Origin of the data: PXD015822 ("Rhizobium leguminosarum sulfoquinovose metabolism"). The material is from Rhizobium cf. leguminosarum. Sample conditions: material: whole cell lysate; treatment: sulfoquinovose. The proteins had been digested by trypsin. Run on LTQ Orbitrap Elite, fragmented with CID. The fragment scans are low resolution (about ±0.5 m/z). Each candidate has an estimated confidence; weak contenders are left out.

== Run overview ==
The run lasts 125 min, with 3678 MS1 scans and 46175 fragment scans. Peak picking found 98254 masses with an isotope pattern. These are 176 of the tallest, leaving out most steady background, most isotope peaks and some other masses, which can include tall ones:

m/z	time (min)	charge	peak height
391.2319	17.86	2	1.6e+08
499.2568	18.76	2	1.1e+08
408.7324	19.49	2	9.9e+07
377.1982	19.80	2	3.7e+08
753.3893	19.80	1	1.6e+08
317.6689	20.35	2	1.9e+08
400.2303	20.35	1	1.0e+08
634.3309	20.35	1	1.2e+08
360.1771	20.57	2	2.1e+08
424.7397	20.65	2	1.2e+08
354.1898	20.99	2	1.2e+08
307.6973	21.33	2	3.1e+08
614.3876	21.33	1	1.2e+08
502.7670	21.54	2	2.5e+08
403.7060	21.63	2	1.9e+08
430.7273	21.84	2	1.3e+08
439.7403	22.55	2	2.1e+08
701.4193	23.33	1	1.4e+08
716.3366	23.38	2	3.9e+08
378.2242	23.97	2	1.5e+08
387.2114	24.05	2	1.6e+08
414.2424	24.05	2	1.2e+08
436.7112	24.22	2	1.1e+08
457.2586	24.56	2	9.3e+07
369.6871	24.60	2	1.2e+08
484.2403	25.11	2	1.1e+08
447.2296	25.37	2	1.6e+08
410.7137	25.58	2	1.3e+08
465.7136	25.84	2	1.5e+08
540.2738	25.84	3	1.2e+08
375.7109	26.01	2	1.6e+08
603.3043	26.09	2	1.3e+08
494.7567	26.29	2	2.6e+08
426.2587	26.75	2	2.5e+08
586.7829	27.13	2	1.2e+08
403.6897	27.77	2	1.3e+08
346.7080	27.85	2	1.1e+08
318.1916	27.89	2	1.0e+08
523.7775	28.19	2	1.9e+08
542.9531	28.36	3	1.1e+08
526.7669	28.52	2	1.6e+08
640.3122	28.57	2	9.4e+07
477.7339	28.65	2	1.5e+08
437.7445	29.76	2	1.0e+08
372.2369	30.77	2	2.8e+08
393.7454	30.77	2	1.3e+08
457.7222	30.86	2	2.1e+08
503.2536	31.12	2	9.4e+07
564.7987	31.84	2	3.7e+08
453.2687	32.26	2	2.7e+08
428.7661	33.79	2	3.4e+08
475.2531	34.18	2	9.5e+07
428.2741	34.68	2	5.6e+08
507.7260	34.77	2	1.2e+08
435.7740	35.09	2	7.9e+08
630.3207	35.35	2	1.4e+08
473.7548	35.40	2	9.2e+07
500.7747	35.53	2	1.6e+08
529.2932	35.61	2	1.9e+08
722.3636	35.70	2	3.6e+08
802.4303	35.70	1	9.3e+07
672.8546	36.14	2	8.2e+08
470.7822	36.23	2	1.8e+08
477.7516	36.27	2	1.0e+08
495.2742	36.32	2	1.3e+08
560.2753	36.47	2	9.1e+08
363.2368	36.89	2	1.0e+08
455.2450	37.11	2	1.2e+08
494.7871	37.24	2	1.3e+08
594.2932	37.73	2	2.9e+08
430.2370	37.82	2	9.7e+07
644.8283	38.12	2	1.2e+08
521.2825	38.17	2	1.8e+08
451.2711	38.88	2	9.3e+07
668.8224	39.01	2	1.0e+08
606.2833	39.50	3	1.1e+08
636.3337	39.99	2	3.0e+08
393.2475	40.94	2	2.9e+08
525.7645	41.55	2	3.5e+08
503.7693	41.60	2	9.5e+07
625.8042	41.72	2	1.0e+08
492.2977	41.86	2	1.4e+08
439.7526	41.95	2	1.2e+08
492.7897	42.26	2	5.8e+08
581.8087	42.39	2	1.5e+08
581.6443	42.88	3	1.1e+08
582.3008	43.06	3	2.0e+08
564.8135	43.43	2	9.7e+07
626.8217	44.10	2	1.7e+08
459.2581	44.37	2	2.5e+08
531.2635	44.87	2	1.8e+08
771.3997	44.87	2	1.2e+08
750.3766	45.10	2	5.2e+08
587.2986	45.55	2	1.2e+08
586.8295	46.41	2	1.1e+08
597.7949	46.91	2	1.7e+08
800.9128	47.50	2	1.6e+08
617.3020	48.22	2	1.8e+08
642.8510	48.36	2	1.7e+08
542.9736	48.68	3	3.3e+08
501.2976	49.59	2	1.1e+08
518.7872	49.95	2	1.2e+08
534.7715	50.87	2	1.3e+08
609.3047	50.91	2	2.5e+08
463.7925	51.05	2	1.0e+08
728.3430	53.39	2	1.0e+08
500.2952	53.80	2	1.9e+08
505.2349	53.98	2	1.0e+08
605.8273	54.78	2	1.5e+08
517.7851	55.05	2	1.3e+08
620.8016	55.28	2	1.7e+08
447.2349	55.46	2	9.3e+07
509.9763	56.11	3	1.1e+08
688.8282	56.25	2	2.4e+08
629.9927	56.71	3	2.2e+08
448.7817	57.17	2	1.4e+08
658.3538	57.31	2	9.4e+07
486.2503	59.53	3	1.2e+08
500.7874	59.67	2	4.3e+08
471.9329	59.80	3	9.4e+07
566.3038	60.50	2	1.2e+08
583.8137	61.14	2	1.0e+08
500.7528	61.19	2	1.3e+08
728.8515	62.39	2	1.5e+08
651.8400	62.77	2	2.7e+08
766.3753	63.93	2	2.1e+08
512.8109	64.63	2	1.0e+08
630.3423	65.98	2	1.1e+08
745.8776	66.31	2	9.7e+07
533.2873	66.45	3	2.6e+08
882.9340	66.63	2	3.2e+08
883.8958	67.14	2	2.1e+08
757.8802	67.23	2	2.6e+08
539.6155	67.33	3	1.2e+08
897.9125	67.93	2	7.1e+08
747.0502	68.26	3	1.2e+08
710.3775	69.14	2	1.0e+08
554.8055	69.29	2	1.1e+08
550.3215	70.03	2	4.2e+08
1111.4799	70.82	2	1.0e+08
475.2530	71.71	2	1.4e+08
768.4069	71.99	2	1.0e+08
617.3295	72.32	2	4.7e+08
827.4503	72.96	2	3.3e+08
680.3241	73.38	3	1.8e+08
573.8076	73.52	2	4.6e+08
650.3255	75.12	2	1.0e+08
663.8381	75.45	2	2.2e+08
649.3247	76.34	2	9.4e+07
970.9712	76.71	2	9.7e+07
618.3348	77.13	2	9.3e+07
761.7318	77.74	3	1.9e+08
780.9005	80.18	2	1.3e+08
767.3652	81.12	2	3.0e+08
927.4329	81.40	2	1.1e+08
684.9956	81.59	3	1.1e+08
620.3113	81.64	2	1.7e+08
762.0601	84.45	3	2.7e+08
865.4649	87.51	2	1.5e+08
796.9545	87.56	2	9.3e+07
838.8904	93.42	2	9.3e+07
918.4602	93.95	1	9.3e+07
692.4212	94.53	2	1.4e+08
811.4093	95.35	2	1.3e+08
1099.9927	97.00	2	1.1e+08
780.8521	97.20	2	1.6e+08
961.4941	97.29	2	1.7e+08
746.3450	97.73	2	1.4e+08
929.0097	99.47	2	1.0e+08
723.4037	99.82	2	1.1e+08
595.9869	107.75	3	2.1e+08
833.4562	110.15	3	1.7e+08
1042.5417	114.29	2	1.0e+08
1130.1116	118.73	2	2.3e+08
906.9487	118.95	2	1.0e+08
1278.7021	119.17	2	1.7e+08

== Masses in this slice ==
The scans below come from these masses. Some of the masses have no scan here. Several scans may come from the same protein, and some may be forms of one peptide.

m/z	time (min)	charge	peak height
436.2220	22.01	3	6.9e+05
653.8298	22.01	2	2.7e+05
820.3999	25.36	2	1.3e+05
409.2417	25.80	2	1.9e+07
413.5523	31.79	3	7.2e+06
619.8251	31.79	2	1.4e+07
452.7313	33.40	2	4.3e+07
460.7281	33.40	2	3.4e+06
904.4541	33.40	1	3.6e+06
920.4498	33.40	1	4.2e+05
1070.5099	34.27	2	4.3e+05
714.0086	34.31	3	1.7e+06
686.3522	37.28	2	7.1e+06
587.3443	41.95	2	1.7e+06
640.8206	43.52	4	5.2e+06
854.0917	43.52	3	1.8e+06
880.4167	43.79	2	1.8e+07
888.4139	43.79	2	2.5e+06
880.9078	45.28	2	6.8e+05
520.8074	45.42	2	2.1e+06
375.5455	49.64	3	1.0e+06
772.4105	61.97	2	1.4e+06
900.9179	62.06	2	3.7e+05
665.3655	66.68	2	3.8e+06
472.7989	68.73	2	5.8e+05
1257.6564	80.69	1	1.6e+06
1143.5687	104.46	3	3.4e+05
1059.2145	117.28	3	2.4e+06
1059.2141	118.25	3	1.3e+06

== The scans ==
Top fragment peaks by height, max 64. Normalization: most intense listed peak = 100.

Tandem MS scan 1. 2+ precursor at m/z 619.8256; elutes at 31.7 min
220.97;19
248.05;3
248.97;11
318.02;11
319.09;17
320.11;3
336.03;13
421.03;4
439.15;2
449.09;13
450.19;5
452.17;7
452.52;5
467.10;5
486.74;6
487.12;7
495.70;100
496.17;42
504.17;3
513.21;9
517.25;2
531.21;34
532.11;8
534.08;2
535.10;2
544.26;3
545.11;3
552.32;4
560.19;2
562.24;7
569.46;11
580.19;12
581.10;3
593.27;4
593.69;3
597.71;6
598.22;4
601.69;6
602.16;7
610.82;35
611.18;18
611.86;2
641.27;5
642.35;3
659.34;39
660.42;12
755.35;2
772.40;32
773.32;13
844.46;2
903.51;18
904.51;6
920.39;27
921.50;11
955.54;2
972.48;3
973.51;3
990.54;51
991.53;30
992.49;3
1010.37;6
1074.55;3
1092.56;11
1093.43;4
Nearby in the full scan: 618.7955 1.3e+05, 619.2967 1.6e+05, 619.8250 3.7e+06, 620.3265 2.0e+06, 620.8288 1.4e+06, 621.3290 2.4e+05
Ions assigned: 220.97 -> a2, 248.05 -> y2, 248.97 -> b2, 318.02 -> b3-H2O, 319.09 -> y3, 336.03 -> b3, 439.15 -> a4, 449.09 -> b4-H2O, 450.19 -> b4-H2O isotope, 467.10 -> b4, 495.70 -> y9 2+, 513.21 -> y5-H2O, 531.21 -> y5, 532.11 -> y5 isotope, 562.24 -> b5-H2O, 569.46 -> y10 2+, 580.19 -> b5, 581.10 -> b5 isotope, 610.82 -> prec-H2O 2+, 641.27 -> y6-H2O, 659.34 -> y6, 660.42 -> y6 isotope, 755.35 -> y7-NH3, 772.40 -> y7, 773.32 -> y7 isotope, 903.51 -> y8, 904.51 -> y8 isotope, 920.39 -> b8, 921.50 -> b8 isotope, 972.48 -> y9-H2O, 990.54 -> y9, 1074.55 -> b10-H2O, 1092.56 -> b10, 1093.43 -> b10 isotope
Peptide matches: {"TFSMIKPDATK": 0.99}

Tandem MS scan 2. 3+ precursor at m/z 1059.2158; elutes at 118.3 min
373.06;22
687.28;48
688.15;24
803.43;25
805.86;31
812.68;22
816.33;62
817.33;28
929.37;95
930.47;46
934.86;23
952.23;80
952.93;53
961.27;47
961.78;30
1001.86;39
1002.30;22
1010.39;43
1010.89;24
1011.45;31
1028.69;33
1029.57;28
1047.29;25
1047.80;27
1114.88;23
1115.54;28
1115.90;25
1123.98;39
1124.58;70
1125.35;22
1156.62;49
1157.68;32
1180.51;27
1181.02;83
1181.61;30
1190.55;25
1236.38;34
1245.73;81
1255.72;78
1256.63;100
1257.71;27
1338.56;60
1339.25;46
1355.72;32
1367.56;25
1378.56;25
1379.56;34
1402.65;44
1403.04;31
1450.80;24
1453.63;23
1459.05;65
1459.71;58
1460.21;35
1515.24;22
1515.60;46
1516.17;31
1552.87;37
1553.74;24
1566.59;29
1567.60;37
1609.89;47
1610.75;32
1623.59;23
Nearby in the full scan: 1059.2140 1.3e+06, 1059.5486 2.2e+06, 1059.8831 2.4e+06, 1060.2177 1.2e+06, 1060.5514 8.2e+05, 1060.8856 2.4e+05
Ions assigned: 687.28 -> y7, 688.15 -> y7 isotope, 803.43 -> b15-H2O 2+, 805.86 -> y16 2+, 812.68 -> b15 2+, 816.33 -> y8, 817.33 -> y8 isotope, 929.37 -> y9, 930.47 -> y9 isotope, 961.27 -> b18 2+, 1010.39 -> b19 2+, 1028.69 -> y10, 1115.54 -> b21-NH3 2+ or b21-H2O 2+, 1123.98 -> b21 2+, 1156.62 -> y11, 1157.68 -> y11 isotope, 1181.02 -> b22 2+, 1190.55 -> b10, 1255.72 -> y12, 1338.56 -> b25 2+, 1378.56 -> b12, 1402.65 -> b27 2+, 1459.05 -> b28 2+, 1515.60 -> b29 2+, 1552.87 -> y15, 1553.74 -> y15 isotope, 1566.59 -> b14, 1609.89 -> y16, 1610.75 -> y16 isotope, 1623.59 -> b15
Peptide matches: {"DRPFFGELVEGMTSGPTVVQVLEGEGAILK": 0.90}

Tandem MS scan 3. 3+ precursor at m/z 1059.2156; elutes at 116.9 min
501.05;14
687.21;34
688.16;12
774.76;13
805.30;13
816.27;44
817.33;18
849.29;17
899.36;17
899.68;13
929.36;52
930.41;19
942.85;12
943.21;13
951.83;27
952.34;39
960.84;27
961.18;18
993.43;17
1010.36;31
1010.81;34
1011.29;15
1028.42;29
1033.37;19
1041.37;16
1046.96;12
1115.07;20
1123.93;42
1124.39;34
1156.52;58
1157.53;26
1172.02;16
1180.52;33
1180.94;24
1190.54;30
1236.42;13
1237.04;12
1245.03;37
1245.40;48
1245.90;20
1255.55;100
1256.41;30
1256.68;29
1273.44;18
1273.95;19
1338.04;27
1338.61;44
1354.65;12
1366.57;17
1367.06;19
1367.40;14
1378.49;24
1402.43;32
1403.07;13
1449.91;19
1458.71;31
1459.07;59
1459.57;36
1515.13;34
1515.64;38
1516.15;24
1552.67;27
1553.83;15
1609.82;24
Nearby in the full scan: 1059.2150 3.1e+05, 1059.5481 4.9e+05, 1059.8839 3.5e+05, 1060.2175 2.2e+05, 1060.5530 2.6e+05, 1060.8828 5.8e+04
Same precursor as scan 2. The peaks in common include that scan's y7, y8, y9, y10, y11, y12, y15 and y16.
Ions assigned: 501.05 -> y5, 687.21 -> y7, 688.16 -> y7 isotope, 805.30 -> y16 2+, 816.27 -> y8, 817.33 -> y8 isotope, 849.29 -> b7 or y17 2+, 899.36 -> y18 2+, 929.36 -> y9, 930.41 -> y9 isotope, 951.83 -> b18-H2O 2+, 960.84 -> b18 2+, 993.43 -> y20 2+, 1010.81 -> b19 2+, 1028.42 -> y10, 1033.37 -> a9, 1115.07 -> b21-H2O 2+, 1123.93 -> b21 2+, 1156.52 -> y11, 1157.53 -> y11 isotope, 1180.52 -> b22 2+, 1190.54 -> b10, 1236.42 -> b23-NH3 2+ or b23-H2O 2+, 1245.40 -> b23 2+, 1255.55 -> y12, 1256.41 -> y12 isotope, 1273.95 -> b24 2+, 1338.61 -> b25 2+, 1354.65 -> y13, 1367.06 -> b26 2+, 1378.49 -> b12, 1402.43 -> b27 2+, 1459.07 -> b28 2+, 1515.64 -> b29 2+, 1552.67 -> y15, 1553.83 -> y15 isotope, 1609.82 -> y16
Peptide matches: {"DRPFFGELVEGMTSGPTVVQVLEGEGAILK": 0.99}

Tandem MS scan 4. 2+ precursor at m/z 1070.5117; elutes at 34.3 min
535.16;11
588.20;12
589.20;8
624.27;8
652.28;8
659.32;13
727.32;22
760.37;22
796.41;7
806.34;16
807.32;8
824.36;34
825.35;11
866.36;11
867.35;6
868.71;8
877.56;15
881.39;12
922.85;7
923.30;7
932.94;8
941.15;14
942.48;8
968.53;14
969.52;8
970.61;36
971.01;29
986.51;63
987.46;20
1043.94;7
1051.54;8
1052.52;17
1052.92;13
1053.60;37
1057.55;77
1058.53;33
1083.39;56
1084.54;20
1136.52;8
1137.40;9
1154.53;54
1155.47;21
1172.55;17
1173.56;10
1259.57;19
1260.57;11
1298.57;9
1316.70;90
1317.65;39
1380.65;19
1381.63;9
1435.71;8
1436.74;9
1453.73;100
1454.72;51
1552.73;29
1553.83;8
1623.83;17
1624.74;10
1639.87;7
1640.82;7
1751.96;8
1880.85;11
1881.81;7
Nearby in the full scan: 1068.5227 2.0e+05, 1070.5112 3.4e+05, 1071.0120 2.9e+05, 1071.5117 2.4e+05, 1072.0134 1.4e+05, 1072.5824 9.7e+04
Ions assigned: 588.20 -> b6 or y5, 659.32 -> y6, 727.32 -> y14 2+, 760.37 -> y7, 796.41 -> a8, 806.34 -> b8-H2O, 824.36 -> b8, 825.35 -> b8 isotope, 877.56 -> y17 2+, 881.39 -> b9, 932.94 -> y18-H2O 2+, 941.15 -> b19 2+, 968.53 -> b10 or y9-H2O, 970.61 -> y19 2+, 986.51 -> y9, 987.46 -> y9 isotope, 1057.55 -> y10, 1058.53 -> y10 isotope, 1083.39 -> b11, 1084.54 -> b11 isotope, 1136.52 -> b12-H2O, 1137.40 -> b12-NH3, 1154.53 -> b12, 1155.47 -> b12 isotope, 1172.55 -> y11, 1173.56 -> y11 isotope, 1259.57 -> y12, 1260.57 -> y12 isotope, 1298.57 -> y13-H2O, 1316.70 -> y13, 1317.65 -> y13 isotope, 1380.65 -> b14, 1381.63 -> b14 isotope, 1435.71 -> y14-H2O, 1436.74 -> y14-NH3, 1453.73 -> y14, 1454.72 -> y14 isotope, 1552.73 -> y15 or b16, 1623.83 -> b17, 1624.74 -> b17 isotope, 1639.87 -> y16, 1640.82 -> y16 isotope, 1751.96 -> b18, 1880.85 -> b19, 1881.81 -> b19 isotope
Peptide matches: {"SIGENSVHGSDAPETAAQEIK": 0.99}

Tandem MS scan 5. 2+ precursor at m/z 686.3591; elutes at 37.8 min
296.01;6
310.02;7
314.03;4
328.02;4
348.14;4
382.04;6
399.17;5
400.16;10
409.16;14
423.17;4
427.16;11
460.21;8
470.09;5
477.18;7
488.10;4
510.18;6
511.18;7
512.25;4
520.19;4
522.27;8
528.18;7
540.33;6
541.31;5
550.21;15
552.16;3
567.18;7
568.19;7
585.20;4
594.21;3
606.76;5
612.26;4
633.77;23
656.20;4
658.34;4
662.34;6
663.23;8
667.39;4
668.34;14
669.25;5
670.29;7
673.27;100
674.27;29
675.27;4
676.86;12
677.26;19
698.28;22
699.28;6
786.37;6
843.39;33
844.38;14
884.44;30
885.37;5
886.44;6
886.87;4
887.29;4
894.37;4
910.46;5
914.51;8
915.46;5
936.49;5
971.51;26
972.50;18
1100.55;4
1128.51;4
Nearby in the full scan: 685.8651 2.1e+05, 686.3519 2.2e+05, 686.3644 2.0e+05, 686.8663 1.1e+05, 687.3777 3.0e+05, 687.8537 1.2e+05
Ions assigned: none
Peptide matches: no confident match

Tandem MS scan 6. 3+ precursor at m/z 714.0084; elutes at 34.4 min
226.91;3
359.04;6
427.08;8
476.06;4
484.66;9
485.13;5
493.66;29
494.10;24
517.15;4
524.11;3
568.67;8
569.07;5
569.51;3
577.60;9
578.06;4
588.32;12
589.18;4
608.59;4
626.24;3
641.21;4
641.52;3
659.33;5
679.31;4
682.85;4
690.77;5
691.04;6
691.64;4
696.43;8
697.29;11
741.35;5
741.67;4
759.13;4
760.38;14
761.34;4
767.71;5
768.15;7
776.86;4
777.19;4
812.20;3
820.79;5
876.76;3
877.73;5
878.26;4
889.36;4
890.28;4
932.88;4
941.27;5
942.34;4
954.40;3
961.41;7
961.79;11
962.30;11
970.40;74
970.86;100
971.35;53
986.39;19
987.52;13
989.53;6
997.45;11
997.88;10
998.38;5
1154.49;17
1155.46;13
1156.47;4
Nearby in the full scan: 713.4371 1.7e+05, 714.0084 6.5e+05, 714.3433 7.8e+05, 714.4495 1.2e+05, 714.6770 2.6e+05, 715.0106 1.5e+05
Same neutral mass as scan 4, in a different charge state and at about the same time. Shared peaks include scan 4's b12, y7, y9 and y19 2+.
Ions assigned: 484.66 -> b10 2+, 493.66 -> y9 2+, 588.32 -> y5, 589.18 -> y5 isotope, 626.24 -> b13 2+, 690.77 -> b14 2+, 741.35 -> b15 2+, 760.38 -> y7, 761.34 -> y7 isotope, 889.36 -> y8, 970.86 -> y19 2+, 986.39 -> y9, 987.52 -> y9 isotope, 997.45 -> b20 2+, 1154.49 -> b12, 1155.46 -> b12 isotope
Peptide matches: {"SIGENSVHGSDAPETAAQEIK": 0.99}

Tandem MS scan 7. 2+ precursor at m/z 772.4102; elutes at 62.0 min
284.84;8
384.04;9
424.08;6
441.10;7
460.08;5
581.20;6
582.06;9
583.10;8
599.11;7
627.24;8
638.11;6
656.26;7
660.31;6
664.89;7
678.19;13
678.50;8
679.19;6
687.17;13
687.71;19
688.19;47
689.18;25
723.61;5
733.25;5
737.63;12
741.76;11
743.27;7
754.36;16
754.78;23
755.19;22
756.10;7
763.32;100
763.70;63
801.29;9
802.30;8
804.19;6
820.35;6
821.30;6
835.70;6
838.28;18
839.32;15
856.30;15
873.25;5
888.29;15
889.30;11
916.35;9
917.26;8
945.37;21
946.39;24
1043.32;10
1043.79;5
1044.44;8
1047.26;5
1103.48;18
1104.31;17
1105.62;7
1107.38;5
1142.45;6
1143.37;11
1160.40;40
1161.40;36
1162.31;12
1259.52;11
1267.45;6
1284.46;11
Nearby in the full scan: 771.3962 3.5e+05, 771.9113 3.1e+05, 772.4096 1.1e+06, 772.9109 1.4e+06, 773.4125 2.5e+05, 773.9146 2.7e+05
Ions assigned: 384.04 -> b4, 424.08 -> b5-NH3, 441.10 -> b5, 460.08 -> y4, 581.20 -> b7-H2O, 582.06 -> b7-NH3, 599.11 -> b7, 638.11 -> b8-H2O, 656.26 -> b8, 678.19 -> y14-H2O 2+, 687.71 -> y14 2+, 688.19 -> y6, 689.18 -> y6 isotope, 743.27 -> b9, 763.32 -> prec-H2O 2+, 801.29 -> y7, 838.28 -> b10-H2O, 856.30 -> b10, 888.29 -> y8, 945.37 -> y9, 1103.48 -> y11, 1142.45 -> y12-H2O, 1143.37 -> y12-NH3, 1160.40 -> y12, 1161.40 -> y12 isotope, 1259.52 -> y13, 1267.45 -> b14-NH3, 1284.46 -> b14
Peptide matches: {"AVNVGGTGSLPMAELK": 0.99}

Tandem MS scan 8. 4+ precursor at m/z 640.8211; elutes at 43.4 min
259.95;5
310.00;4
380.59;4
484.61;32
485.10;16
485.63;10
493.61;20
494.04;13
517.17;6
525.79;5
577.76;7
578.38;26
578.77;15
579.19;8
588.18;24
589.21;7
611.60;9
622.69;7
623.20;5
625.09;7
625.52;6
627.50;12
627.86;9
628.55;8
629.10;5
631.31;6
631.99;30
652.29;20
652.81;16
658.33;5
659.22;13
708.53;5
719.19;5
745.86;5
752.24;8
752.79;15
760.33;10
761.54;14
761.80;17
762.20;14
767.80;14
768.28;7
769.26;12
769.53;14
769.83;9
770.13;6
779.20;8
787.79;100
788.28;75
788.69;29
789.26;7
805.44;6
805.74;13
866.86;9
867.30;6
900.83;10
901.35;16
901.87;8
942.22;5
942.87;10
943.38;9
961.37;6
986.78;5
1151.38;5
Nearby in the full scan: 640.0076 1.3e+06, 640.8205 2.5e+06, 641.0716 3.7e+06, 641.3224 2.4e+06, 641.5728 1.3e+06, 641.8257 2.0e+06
Compared with scan 6, the neutral mass is about 420.25 Da heavier. The peaks in common include scan 6's y5, y7 and y9 2+. Shifted by that mass, divided by the ion's charge: scan 6's b14 2+ to 901.35 (b18 2+ here).
Ions assigned: 259.95 -> y2, 380.59 -> y7 2+, 493.61 -> y9 2+, 517.17 -> y4, 588.18 -> y5, 589.21 -> y5 isotope, 659.22 -> y6, 752.79 -> b15 2+, 760.33 -> y7, 767.80 -> b23 3+ or y15-H2O 2+, 787.79 -> b16 2+, 901.35 -> b18 2+, 986.78 -> b20 2+
Peptide matches: {"VHALSIGENSVHGSDAPETAAQEIK": 0.90}

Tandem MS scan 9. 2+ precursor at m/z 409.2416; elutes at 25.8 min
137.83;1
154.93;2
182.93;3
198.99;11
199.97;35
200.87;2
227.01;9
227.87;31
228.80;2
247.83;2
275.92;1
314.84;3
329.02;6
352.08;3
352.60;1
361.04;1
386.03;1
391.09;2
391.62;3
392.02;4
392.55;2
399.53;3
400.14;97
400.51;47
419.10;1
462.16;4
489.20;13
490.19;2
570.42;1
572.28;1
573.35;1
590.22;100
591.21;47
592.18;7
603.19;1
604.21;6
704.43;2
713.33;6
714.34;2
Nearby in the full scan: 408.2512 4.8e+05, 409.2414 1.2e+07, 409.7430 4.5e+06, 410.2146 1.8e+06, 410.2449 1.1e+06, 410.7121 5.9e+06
Ions assigned: 199.97 -> a2, 227.87 -> b2, 329.02 -> b3, 352.08 -> y7 2+, 400.14 -> prec-H2O 2+, 489.20 -> y5, 490.19 -> y5 isotope, 590.22 -> y6, 591.21 -> y6 isotope
Peptide matches: {"NLTGAITK": 0.80, "none of these": 0.20}

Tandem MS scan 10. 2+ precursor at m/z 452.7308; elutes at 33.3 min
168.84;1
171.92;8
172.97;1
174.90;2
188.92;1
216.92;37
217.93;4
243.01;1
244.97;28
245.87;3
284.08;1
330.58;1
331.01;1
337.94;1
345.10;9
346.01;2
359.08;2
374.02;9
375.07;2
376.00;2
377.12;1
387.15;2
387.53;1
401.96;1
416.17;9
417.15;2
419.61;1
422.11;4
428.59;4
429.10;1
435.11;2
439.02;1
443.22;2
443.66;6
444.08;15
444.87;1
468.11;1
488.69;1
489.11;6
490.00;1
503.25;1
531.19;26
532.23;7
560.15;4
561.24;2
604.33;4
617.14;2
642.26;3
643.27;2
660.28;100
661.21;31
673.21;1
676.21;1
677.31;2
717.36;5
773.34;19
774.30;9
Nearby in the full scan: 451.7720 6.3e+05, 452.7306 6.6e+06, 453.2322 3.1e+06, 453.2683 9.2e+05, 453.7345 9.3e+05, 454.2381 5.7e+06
Ions assigned: 174.90 -> y1, 216.92 -> a2, 244.97 -> b2, 345.10 -> y3, 374.02 -> b3, 375.07 -> b3 isotope, 387.15 -> y7 2+, 416.17 -> y4, 417.15 -> y4 isotope, 443.66 -> prec-H2O 2+, 489.11 -> b4, 490.00 -> b4 isotope, 531.19 -> y5, 560.15 -> b5, 561.24 -> b5 isotope, 642.26 -> y6-H2O, 660.28 -> y6, 661.21 -> y6 isotope, 773.34 -> y7, 774.30 -> y7 isotope
Peptide matches: {"MLEDAGLR": 0.99}

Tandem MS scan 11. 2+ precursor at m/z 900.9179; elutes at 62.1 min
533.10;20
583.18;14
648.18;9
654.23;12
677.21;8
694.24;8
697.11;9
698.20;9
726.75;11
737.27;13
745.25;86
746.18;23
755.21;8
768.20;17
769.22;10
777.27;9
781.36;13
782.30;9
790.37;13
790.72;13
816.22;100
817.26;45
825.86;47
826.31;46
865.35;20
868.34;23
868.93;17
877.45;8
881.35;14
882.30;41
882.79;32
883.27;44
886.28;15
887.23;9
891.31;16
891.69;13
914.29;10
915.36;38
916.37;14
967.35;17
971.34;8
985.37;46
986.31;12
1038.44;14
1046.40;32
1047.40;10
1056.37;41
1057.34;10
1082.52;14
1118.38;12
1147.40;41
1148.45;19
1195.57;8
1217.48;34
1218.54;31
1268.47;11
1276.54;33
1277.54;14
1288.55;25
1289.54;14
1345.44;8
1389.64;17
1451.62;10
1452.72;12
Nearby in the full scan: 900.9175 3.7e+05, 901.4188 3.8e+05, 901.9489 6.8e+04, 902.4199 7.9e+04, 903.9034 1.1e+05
Ions assigned: 533.10 -> y5, 648.18 -> y6, 654.23 -> b7, 737.27 -> b8-H2O, 745.25 -> y7, 746.18 -> y7 isotope, 755.21 -> b8, 816.22 -> y8, 817.26 -> y8 isotope, 865.35 -> y17 2+, 868.34 -> b9-H2O, 886.28 -> b9, 887.23 -> b9 isotope, 891.69 -> prec-H2O 2+, 915.36 -> y9, 916.37 -> y9 isotope, 967.35 -> b10-H2O, 985.37 -> b10, 986.31 -> b10 isotope, 1038.44 -> b11-H2O, 1046.40 -> y10, 1047.40 -> y10 isotope, 1056.37 -> b11, 1057.34 -> b11 isotope, 1147.40 -> y11, 1148.45 -> y11 isotope, 1268.47 -> b13, 1276.54 -> y12, 1277.54 -> y12 isotope, 1389.64 -> y13
Peptide matches: {"APGDALETMVAPDGEEAK": 0.99}

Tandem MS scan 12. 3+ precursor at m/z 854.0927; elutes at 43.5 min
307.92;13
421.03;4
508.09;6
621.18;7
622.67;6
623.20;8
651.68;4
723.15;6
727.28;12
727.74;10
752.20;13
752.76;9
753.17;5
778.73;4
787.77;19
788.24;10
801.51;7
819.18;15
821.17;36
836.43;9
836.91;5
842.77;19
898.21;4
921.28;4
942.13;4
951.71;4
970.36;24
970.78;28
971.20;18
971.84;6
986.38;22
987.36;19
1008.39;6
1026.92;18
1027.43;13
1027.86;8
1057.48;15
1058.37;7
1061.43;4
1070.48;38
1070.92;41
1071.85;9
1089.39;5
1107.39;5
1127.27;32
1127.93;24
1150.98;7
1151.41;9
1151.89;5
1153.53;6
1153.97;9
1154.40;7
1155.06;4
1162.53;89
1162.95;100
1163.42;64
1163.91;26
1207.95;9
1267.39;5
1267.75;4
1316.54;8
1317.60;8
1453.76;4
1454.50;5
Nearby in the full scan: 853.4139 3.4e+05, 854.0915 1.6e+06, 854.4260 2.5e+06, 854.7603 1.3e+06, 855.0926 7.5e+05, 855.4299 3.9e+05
Against scan 4, the neutral mass is about 420.25 Da heavier. Shared peaks include that scan's y9, y10, y13, y14, y14 2+ and y19 2+. Moved by the same mass, divided by the ion's charge: scan 4's b19 2+ to 1151.41 (b23 2+ here).
Ions assigned: 307.92 -> b3, 421.03 -> b4, 508.09 -> b5, 727.28 -> y14 2+, 752.20 -> b15 2+, 778.73 -> b16-H2O 2+, 787.77 -> b16 2+, 821.17 -> y24 3+, 836.43 -> b17 2+, 921.28 -> b9, 942.13 -> y18 2+, 970.78 -> y19 2+, 986.38 -> y9, 1008.39 -> b10, 1026.92 -> y20 2+, 1057.48 -> y10, 1058.37 -> y10 isotope, 1061.43 -> y21-H2O 2+, 1070.92 -> y21 2+, 1089.39 -> b11-H2O, 1107.39 -> b11, 1127.27 -> y22 2+, 1151.41 -> b23 2+, 1153.53 -> y23-H2O 2+, 1154.40 -> y11-H2O, 1162.95 -> y23 2+, 1207.95 -> b24 2+, 1316.54 -> y13, 1317.60 -> y13 isotope, 1453.76 -> y14
Peptide matches: {"VHALSIGENSVHGSDAPETAAQEIK": 0.99}

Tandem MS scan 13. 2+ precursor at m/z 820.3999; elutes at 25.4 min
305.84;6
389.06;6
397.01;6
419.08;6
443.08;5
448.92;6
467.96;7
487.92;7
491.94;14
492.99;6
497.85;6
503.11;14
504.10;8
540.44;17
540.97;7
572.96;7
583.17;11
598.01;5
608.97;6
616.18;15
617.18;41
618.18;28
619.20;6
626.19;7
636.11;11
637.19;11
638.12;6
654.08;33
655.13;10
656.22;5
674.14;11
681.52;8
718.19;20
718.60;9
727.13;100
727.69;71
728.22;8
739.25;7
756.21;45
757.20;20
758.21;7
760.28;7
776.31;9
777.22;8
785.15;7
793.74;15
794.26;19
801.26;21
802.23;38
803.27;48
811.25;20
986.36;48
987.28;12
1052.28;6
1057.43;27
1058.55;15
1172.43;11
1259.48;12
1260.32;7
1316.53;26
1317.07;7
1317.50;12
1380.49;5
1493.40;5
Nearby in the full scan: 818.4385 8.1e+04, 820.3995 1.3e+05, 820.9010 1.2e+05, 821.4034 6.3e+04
Compared with scan 6, the neutral mass is about 500.22 Da lighter. The peaks in common include that scan's y7 and y9. Moved by the same mass: that scan's b12 to 654.08 (b7 here), y8 to 389.06 (y3 here).
Ions assigned: 389.06 -> y3, 467.96 -> b5, 583.17 -> b6, 617.18 -> b13-H2O 2+, 626.19 -> a7, 636.11 -> b7-H2O, 654.08 -> b7, 655.13 -> b7 isotope, 718.19 -> y14-H2O 2+, 727.13 -> y14 2+, 760.28 -> y7, 811.25 -> prec-H2O 2+, 986.36 -> y9, 987.28 -> y9 isotope, 1052.28 -> b11, 1057.43 -> y10, 1058.55 -> y10 isotope, 1172.43 -> y11, 1259.48 -> y12, 1260.32 -> y12 isotope, 1316.53 -> y13, 1380.49 -> b14
Peptide matches: {"SVHGSDAPETAAQEIK": 0.99}

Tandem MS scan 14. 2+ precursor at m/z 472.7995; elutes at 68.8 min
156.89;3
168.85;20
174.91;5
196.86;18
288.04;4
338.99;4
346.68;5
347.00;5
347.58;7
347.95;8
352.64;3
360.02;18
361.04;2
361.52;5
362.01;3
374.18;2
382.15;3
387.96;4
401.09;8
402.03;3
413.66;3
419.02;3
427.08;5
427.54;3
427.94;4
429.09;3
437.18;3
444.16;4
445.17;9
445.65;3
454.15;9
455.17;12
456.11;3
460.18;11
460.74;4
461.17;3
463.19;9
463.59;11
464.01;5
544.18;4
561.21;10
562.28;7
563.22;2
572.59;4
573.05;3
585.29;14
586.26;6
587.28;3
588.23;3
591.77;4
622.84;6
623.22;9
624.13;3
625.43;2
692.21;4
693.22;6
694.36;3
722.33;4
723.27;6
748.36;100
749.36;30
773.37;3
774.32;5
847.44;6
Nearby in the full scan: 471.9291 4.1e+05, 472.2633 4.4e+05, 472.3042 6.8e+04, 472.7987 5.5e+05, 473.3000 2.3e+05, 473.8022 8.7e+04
Ions assigned: 174.91 -> y1, 196.86 -> b2, 288.04 -> y2, 360.02 -> b3, 361.04 -> b3 isotope, 401.09 -> y3, 402.03 -> y3 isotope, 445.17 -> a4, 454.15 -> y4-H2O, 455.17 -> b4-H2O or y4-NH3, 463.59 -> prec-H2O 2+, 544.18 -> b5, 585.29 -> y5, 586.26 -> y5 isotope, 748.36 -> y6, 749.36 -> y6 isotope, 847.44 -> y7
Peptide matches: {"PVYIALLR": 0.95, "PVYLALLR": 0.05}
Leucine and isoleucine cannot be told apart here.

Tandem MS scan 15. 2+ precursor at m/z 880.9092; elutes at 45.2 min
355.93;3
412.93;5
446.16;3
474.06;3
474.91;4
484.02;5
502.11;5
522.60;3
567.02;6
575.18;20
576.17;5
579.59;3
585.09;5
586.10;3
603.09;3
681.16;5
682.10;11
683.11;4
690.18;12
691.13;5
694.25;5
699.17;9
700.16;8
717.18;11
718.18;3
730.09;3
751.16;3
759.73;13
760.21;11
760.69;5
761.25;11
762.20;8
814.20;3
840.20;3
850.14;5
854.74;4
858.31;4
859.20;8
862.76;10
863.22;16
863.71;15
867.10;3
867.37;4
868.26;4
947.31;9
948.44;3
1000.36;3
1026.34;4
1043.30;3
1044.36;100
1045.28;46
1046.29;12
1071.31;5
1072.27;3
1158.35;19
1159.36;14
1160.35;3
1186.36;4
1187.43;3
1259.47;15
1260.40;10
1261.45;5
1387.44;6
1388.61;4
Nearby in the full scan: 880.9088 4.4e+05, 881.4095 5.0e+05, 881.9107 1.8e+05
Ions assigned: 446.16 -> y4, 484.02 -> b5-H2O, 502.11 -> b5, 522.60 -> y10 2+, 575.18 -> y5, 576.17 -> y5 isotope, 585.09 -> b6-H2O, 603.09 -> b6, 690.18 -> y6, 691.13 -> y6 isotope, 694.25 -> y14 2+, 699.17 -> b7-H2O, 717.18 -> b7, 718.18 -> b7 isotope, 759.73 -> y15 2+, 761.25 -> y7, 814.20 -> b8, 858.31 -> y8-H2O, 859.20 -> y8-NH3, 867.37 -> b9-H2O, 947.31 -> y9, 948.44 -> y9 isotope, 1000.36 -> b10, 1026.34 -> y10-H2O, 1044.36 -> y10, 1045.28 -> y10 isotope, 1071.31 -> b11, 1072.27 -> b11 isotope, 1158.35 -> y11, 1159.36 -> y11 isotope, 1186.36 -> b12, 1187.43 -> b12 isotope, 1259.47 -> y12, 1260.40 -> y12 isotope, 1387.44 -> y14, 1388.61 -> y14 isotope
Peptide matches: {"EIMGATNPAN(deam)ADEGTIR": 0.95}

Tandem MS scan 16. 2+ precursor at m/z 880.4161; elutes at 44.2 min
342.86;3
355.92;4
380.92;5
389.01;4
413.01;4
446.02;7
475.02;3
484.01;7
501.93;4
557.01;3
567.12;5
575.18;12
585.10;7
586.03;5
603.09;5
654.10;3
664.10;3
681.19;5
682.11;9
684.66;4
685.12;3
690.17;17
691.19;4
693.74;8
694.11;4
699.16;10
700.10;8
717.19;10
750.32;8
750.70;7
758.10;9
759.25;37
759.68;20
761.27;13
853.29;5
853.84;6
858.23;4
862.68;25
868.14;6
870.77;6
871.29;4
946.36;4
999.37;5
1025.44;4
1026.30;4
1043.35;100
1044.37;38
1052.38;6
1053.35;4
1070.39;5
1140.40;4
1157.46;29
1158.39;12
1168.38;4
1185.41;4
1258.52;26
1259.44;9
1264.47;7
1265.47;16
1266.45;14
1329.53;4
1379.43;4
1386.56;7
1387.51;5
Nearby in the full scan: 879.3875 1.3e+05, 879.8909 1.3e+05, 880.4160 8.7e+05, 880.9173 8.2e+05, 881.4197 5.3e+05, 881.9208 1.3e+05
Relative to scan 15, the neutral mass is about 0.99 Da lighter. Recurring here: scan 15's b6, b7, y4, y5, y6, y7 and y15 2+.
Ions assigned: 389.01 -> y3, 413.01 -> b4-H2O, 446.02 -> y4, 484.01 -> b5-H2O, 575.18 -> y5, 585.10 -> b6-H2O, 603.09 -> b6, 690.17 -> y6, 691.19 -> y6 isotope, 693.74 -> y14 2+, 699.16 -> b7-H2O, 717.19 -> b7, 759.25 -> y15 2+, 761.27 -> y7, 858.23 -> y8-NH3, 871.29 -> prec-H2O 2+, 946.36 -> y9, 999.37 -> b10, 1025.44 -> y10-H2O, 1026.30 -> y10-NH3, 1043.35 -> y10, 1044.37 -> y10 isotope, 1052.38 -> b11-H2O, 1070.39 -> b11, 1140.40 -> y11-NH3, 1157.46 -> y11, 1158.39 -> y11 isotope, 1168.38 -> b12-NH3, 1185.41 -> b12, 1258.52 -> y12, 1259.44 -> y12 isotope, 1329.53 -> y13, 1386.56 -> y14, 1387.51 -> y14 isotope
Peptide matches: {"EIMGATNPANADEGTIR": 0.99}

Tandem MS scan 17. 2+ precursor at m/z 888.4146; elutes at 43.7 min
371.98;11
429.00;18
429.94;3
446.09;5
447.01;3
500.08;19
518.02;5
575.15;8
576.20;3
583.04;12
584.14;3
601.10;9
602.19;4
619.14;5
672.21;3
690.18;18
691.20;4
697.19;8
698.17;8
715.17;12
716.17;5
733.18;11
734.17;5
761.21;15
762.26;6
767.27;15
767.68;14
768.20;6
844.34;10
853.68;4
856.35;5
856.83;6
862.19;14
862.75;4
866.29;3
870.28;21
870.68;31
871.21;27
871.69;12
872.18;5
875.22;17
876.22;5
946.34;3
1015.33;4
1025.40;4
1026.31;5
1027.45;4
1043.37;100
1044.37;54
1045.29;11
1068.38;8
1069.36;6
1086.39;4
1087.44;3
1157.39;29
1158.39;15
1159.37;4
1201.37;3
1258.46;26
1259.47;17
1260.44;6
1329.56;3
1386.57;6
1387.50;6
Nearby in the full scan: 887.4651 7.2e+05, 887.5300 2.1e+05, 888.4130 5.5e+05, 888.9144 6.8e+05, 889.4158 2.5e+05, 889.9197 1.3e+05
Relative to scan 16, the neutral mass is about 16.00 Da heavier. Recurring here: scan 16's y6, y7, y9, y10, y11, y12, y13 and y14. Shifted by that mass: scan 16's b6 to 619.14, b7 to 733.18, b10 to 1015.33, b11 to 1086.39, b12 to 1201.37.
Ions assigned: 371.98 -> b3-H2O, 429.00 -> b4-H2O, 429.94 -> b4-H2O isotope, 446.09 -> y4, 447.01 -> b4, 500.08 -> b5-H2O, 518.02 -> b5, 575.15 -> y5, 576.20 -> y5 isotope, 601.10 -> b6-H2O, 602.19 -> b6-H2O isotope, 619.14 -> b6, 672.21 -> y6-H2O, 690.18 -> y6, 691.20 -> y6 isotope, 715.17 -> b7-H2O, 733.18 -> b7, 734.17 -> b7 isotope, 761.21 -> y7, 762.26 -> y7 isotope, 767.27 -> y15 2+, 875.22 -> y8, 876.22 -> y8 isotope, 946.34 -> y9, 1015.33 -> b10, 1025.40 -> y10-H2O, 1026.31 -> y10-NH3, 1027.45 -> y10-NH3 isotope, 1043.37 -> y10, 1044.37 -> y10 isotope, 1068.38 -> b11-H2O, 1086.39 -> b11, 1087.44 -> b11 isotope, 1157.39 -> y11, 1158.39 -> y11 isotope, 1201.37 -> b12, 1258.46 -> y12, 1259.47 -> y12 isotope, 1329.56 -> y13, 1386.57 -> y14, 1387.50 -> b14
Peptide matches: {"EIM(ox)GATNPANADEGTIR": 0.99}

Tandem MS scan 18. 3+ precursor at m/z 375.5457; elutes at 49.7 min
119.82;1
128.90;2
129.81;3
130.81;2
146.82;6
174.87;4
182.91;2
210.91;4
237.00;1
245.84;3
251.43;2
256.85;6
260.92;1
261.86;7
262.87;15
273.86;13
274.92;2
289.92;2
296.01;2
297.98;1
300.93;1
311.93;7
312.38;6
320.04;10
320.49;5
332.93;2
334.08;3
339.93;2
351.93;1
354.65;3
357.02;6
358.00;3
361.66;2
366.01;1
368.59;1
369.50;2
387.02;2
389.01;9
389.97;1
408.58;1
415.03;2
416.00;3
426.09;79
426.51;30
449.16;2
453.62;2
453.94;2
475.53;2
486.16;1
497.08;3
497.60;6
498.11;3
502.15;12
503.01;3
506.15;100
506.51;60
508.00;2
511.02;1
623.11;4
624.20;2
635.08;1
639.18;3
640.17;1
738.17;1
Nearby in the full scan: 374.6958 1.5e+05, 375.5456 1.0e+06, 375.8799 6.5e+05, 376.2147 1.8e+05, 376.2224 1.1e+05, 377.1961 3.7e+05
Ions assigned: 174.87 -> y1, 251.43 -> y4 2+, 273.86 -> b2, 320.04 -> y5 2+, 389.01 -> y3, 389.97 -> y3 isotope, 426.09 -> y7 2+, 502.15 -> y4, 503.01 -> y4 isotope, 506.15 -> y8 2+, 623.11 -> b5, 639.18 -> y5, 640.17 -> y5 isotope
Peptide matches: {"IC(cam)LVHLVDR": 0.99}

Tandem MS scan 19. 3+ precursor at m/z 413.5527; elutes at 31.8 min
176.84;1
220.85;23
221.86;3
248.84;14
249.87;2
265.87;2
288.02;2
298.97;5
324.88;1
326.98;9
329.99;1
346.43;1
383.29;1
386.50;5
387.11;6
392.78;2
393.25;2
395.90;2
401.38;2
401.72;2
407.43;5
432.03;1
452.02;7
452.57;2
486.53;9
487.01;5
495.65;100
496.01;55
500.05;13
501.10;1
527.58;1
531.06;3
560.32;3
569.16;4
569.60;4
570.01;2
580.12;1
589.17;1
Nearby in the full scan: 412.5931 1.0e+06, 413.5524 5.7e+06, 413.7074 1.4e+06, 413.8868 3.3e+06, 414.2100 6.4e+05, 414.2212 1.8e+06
Same neutral mass as scan 1, in a different charge state and at about the same time. Recurring here: scan 1's b2, y9 2+ and y10 2+.
Ions assigned: 220.85 -> y6 3+, 248.84 -> b2, 495.65 -> y9 2+, 569.60 -> y10 2+
Peptide matches: {"TFSMIKPDATK": 0.99}

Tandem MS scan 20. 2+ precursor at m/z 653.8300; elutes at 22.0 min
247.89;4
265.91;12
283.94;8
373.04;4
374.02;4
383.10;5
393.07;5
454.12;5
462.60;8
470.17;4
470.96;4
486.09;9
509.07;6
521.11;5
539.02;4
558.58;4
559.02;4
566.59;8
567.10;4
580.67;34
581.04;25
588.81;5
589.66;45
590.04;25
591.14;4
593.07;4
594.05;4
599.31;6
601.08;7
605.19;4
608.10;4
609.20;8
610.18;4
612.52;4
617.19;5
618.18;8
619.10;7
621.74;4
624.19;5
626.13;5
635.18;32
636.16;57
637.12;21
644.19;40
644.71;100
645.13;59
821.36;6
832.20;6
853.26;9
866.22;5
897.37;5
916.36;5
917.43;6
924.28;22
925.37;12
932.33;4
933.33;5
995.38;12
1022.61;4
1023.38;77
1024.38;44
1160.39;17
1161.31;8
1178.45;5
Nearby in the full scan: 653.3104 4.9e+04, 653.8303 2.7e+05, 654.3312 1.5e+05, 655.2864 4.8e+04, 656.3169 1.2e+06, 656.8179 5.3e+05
Ions assigned: 265.91 -> y2-H2O, 283.94 -> y2, 383.10 -> y3, 454.12 -> y4, 462.60 -> b8 2+, 486.09 -> b4, 566.59 -> y10-H2O 2+, 580.67 -> b10 2+, 617.19 -> y5, 644.71 -> prec-H2O 2+, 821.36 -> y7, 853.26 -> b7, 924.28 -> b8, 925.37 -> b8 isotope, 932.33 -> y8-H2O, 933.33 -> y8-NH3, 995.38 -> a9, 1023.38 -> b9, 1024.38 -> b9 isotope, 1160.39 -> b10, 1161.31 -> b10 isotope
Peptide matches: {"REAEGFYAVHK": 0.98}

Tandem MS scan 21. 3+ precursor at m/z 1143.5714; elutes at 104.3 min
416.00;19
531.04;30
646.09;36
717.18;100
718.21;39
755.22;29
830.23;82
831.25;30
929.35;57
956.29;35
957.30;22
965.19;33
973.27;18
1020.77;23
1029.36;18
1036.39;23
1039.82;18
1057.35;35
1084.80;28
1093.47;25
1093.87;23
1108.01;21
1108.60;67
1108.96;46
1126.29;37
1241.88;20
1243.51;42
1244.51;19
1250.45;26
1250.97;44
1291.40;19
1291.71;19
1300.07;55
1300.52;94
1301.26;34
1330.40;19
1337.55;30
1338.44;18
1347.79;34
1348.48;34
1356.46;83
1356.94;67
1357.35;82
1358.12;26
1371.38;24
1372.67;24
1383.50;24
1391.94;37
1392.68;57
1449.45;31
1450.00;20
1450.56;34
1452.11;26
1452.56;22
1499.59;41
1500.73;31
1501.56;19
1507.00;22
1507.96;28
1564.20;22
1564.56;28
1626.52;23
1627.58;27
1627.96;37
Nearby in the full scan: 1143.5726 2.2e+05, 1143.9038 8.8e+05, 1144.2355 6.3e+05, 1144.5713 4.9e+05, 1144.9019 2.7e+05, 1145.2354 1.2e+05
Ions assigned: none
Peptide matches: none found

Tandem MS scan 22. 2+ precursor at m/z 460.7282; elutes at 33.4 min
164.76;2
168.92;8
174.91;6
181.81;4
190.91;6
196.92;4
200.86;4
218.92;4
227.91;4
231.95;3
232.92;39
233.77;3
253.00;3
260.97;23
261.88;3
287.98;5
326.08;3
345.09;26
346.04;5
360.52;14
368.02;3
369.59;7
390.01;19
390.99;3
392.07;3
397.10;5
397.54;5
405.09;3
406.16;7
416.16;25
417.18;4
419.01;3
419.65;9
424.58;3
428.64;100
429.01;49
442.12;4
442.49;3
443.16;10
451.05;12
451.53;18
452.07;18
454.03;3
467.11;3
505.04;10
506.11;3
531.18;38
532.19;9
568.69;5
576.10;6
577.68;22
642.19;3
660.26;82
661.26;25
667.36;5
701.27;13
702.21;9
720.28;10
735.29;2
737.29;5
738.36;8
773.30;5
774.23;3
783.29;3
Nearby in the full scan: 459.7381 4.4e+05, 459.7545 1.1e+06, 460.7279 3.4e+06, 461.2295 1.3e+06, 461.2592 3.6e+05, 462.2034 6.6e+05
Compared with scan 10, this peptide measures about 15.99 Da heavier. Recurring here: that scan's y1, y3, y4, y5, y6 and y7. Shifted by that mass: that scan's b2 to 260.97, b3 to 390.01, b4 to 505.04, b5 to 576.10.
Ions assigned: 174.91 -> y1, 232.92 -> a2, 260.97 -> b2, 345.09 -> y3, 390.01 -> b3, 390.99 -> b3 isotope, 416.16 -> y4, 417.18 -> y4 isotope, 451.53 -> prec-H2O 2+, 505.04 -> b4, 506.11 -> b4 isotope, 531.18 -> y5, 532.19 -> y5 isotope, 576.10 -> b5, 642.19 -> y6-H2O, 660.26 -> y6, 661.26 -> y6 isotope, 773.30 -> y7, 774.23 -> y7 isotope
Peptide matches: {"M(ox)LEDAGLR": 0.99}

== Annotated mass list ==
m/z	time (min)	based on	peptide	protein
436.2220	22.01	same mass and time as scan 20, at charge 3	REAEGFYAVHK	ndk
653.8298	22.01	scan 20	REAEGFYAVHK	ndk
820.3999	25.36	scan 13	SVHGSDAPETAAQEIK	ndk
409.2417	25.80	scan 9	NLTGAITK (uncertain)	ndk, if the peptide is right
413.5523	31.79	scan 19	TFSMIKPDATK	ndk
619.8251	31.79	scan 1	TFSMIKPDATK	ndk
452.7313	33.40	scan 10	MLEDAGLR	ndk
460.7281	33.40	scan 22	M(ox)LEDAGLR	ndk
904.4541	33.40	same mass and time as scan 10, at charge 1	MLEDAGLR	ndk
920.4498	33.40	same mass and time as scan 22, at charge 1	M(ox)LEDAGLR	ndk
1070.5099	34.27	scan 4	SIGENSVHGSDAPETAAQEIK	ndk
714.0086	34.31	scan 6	SIGENSVHGSDAPETAAQEIK	ndk
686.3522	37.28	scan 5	no label	-
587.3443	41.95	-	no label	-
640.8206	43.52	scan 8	VHALSIGENSVHGSDAPETAAQEIK	ndk
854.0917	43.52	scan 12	VHALSIGENSVHGSDAPETAAQEIK	ndk
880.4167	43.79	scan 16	EIMGATNPANADEGTIR	ndk
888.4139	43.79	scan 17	EIM(ox)GATNPANADEGTIR	ndk
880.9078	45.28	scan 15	EIMGATNPAN(deam)ADEGTIR	ndk
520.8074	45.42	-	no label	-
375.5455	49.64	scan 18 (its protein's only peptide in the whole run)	IC(cam)LVHLVDR	aat (rests on one peptide)
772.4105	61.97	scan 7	AVNVGGTGSLPMAELK	DUF1697 domain-containing protein (A0A1L3ZA64)
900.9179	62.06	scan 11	APGDALETMVAPDGEEAK	DUF1697 domain-containing protein (A0A1L3ZA64)
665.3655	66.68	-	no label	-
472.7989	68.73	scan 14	PVYIALLR	DUF1697 domain-containing protein (A0A1L3ZA64)
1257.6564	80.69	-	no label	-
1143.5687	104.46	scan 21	no label	-
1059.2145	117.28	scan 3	DRPFFGELVEGMTSGPTVVQVLEGEGAILK	ndk
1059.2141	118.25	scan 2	DRPFFGELVEGMTSGPTVVQVLEGEGAILK	ndk

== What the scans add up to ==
- Scans 1, 2, 3, 4, 6, 8, 10, 12, 13, 15, 16, 17, 19, 20 and 22: 8 peptides of Nucleoside diphosphate kinase (ndk, B5ZWZ6, Rhizobium leguminosarum). These scans cover residues 6-16, 26-33, 45-85, 88-104 and 106-130 of its 140 residues. Scan 9 may belong here too.
- Scans 7, 11 and 14: 3 peptides of DUF1697 domain-containing protein (BMW22_13825, A0A1L3ZA64, Rhizobium leguminosarum). These scans cover residues 2-25 and 108-125 of its 174 residues.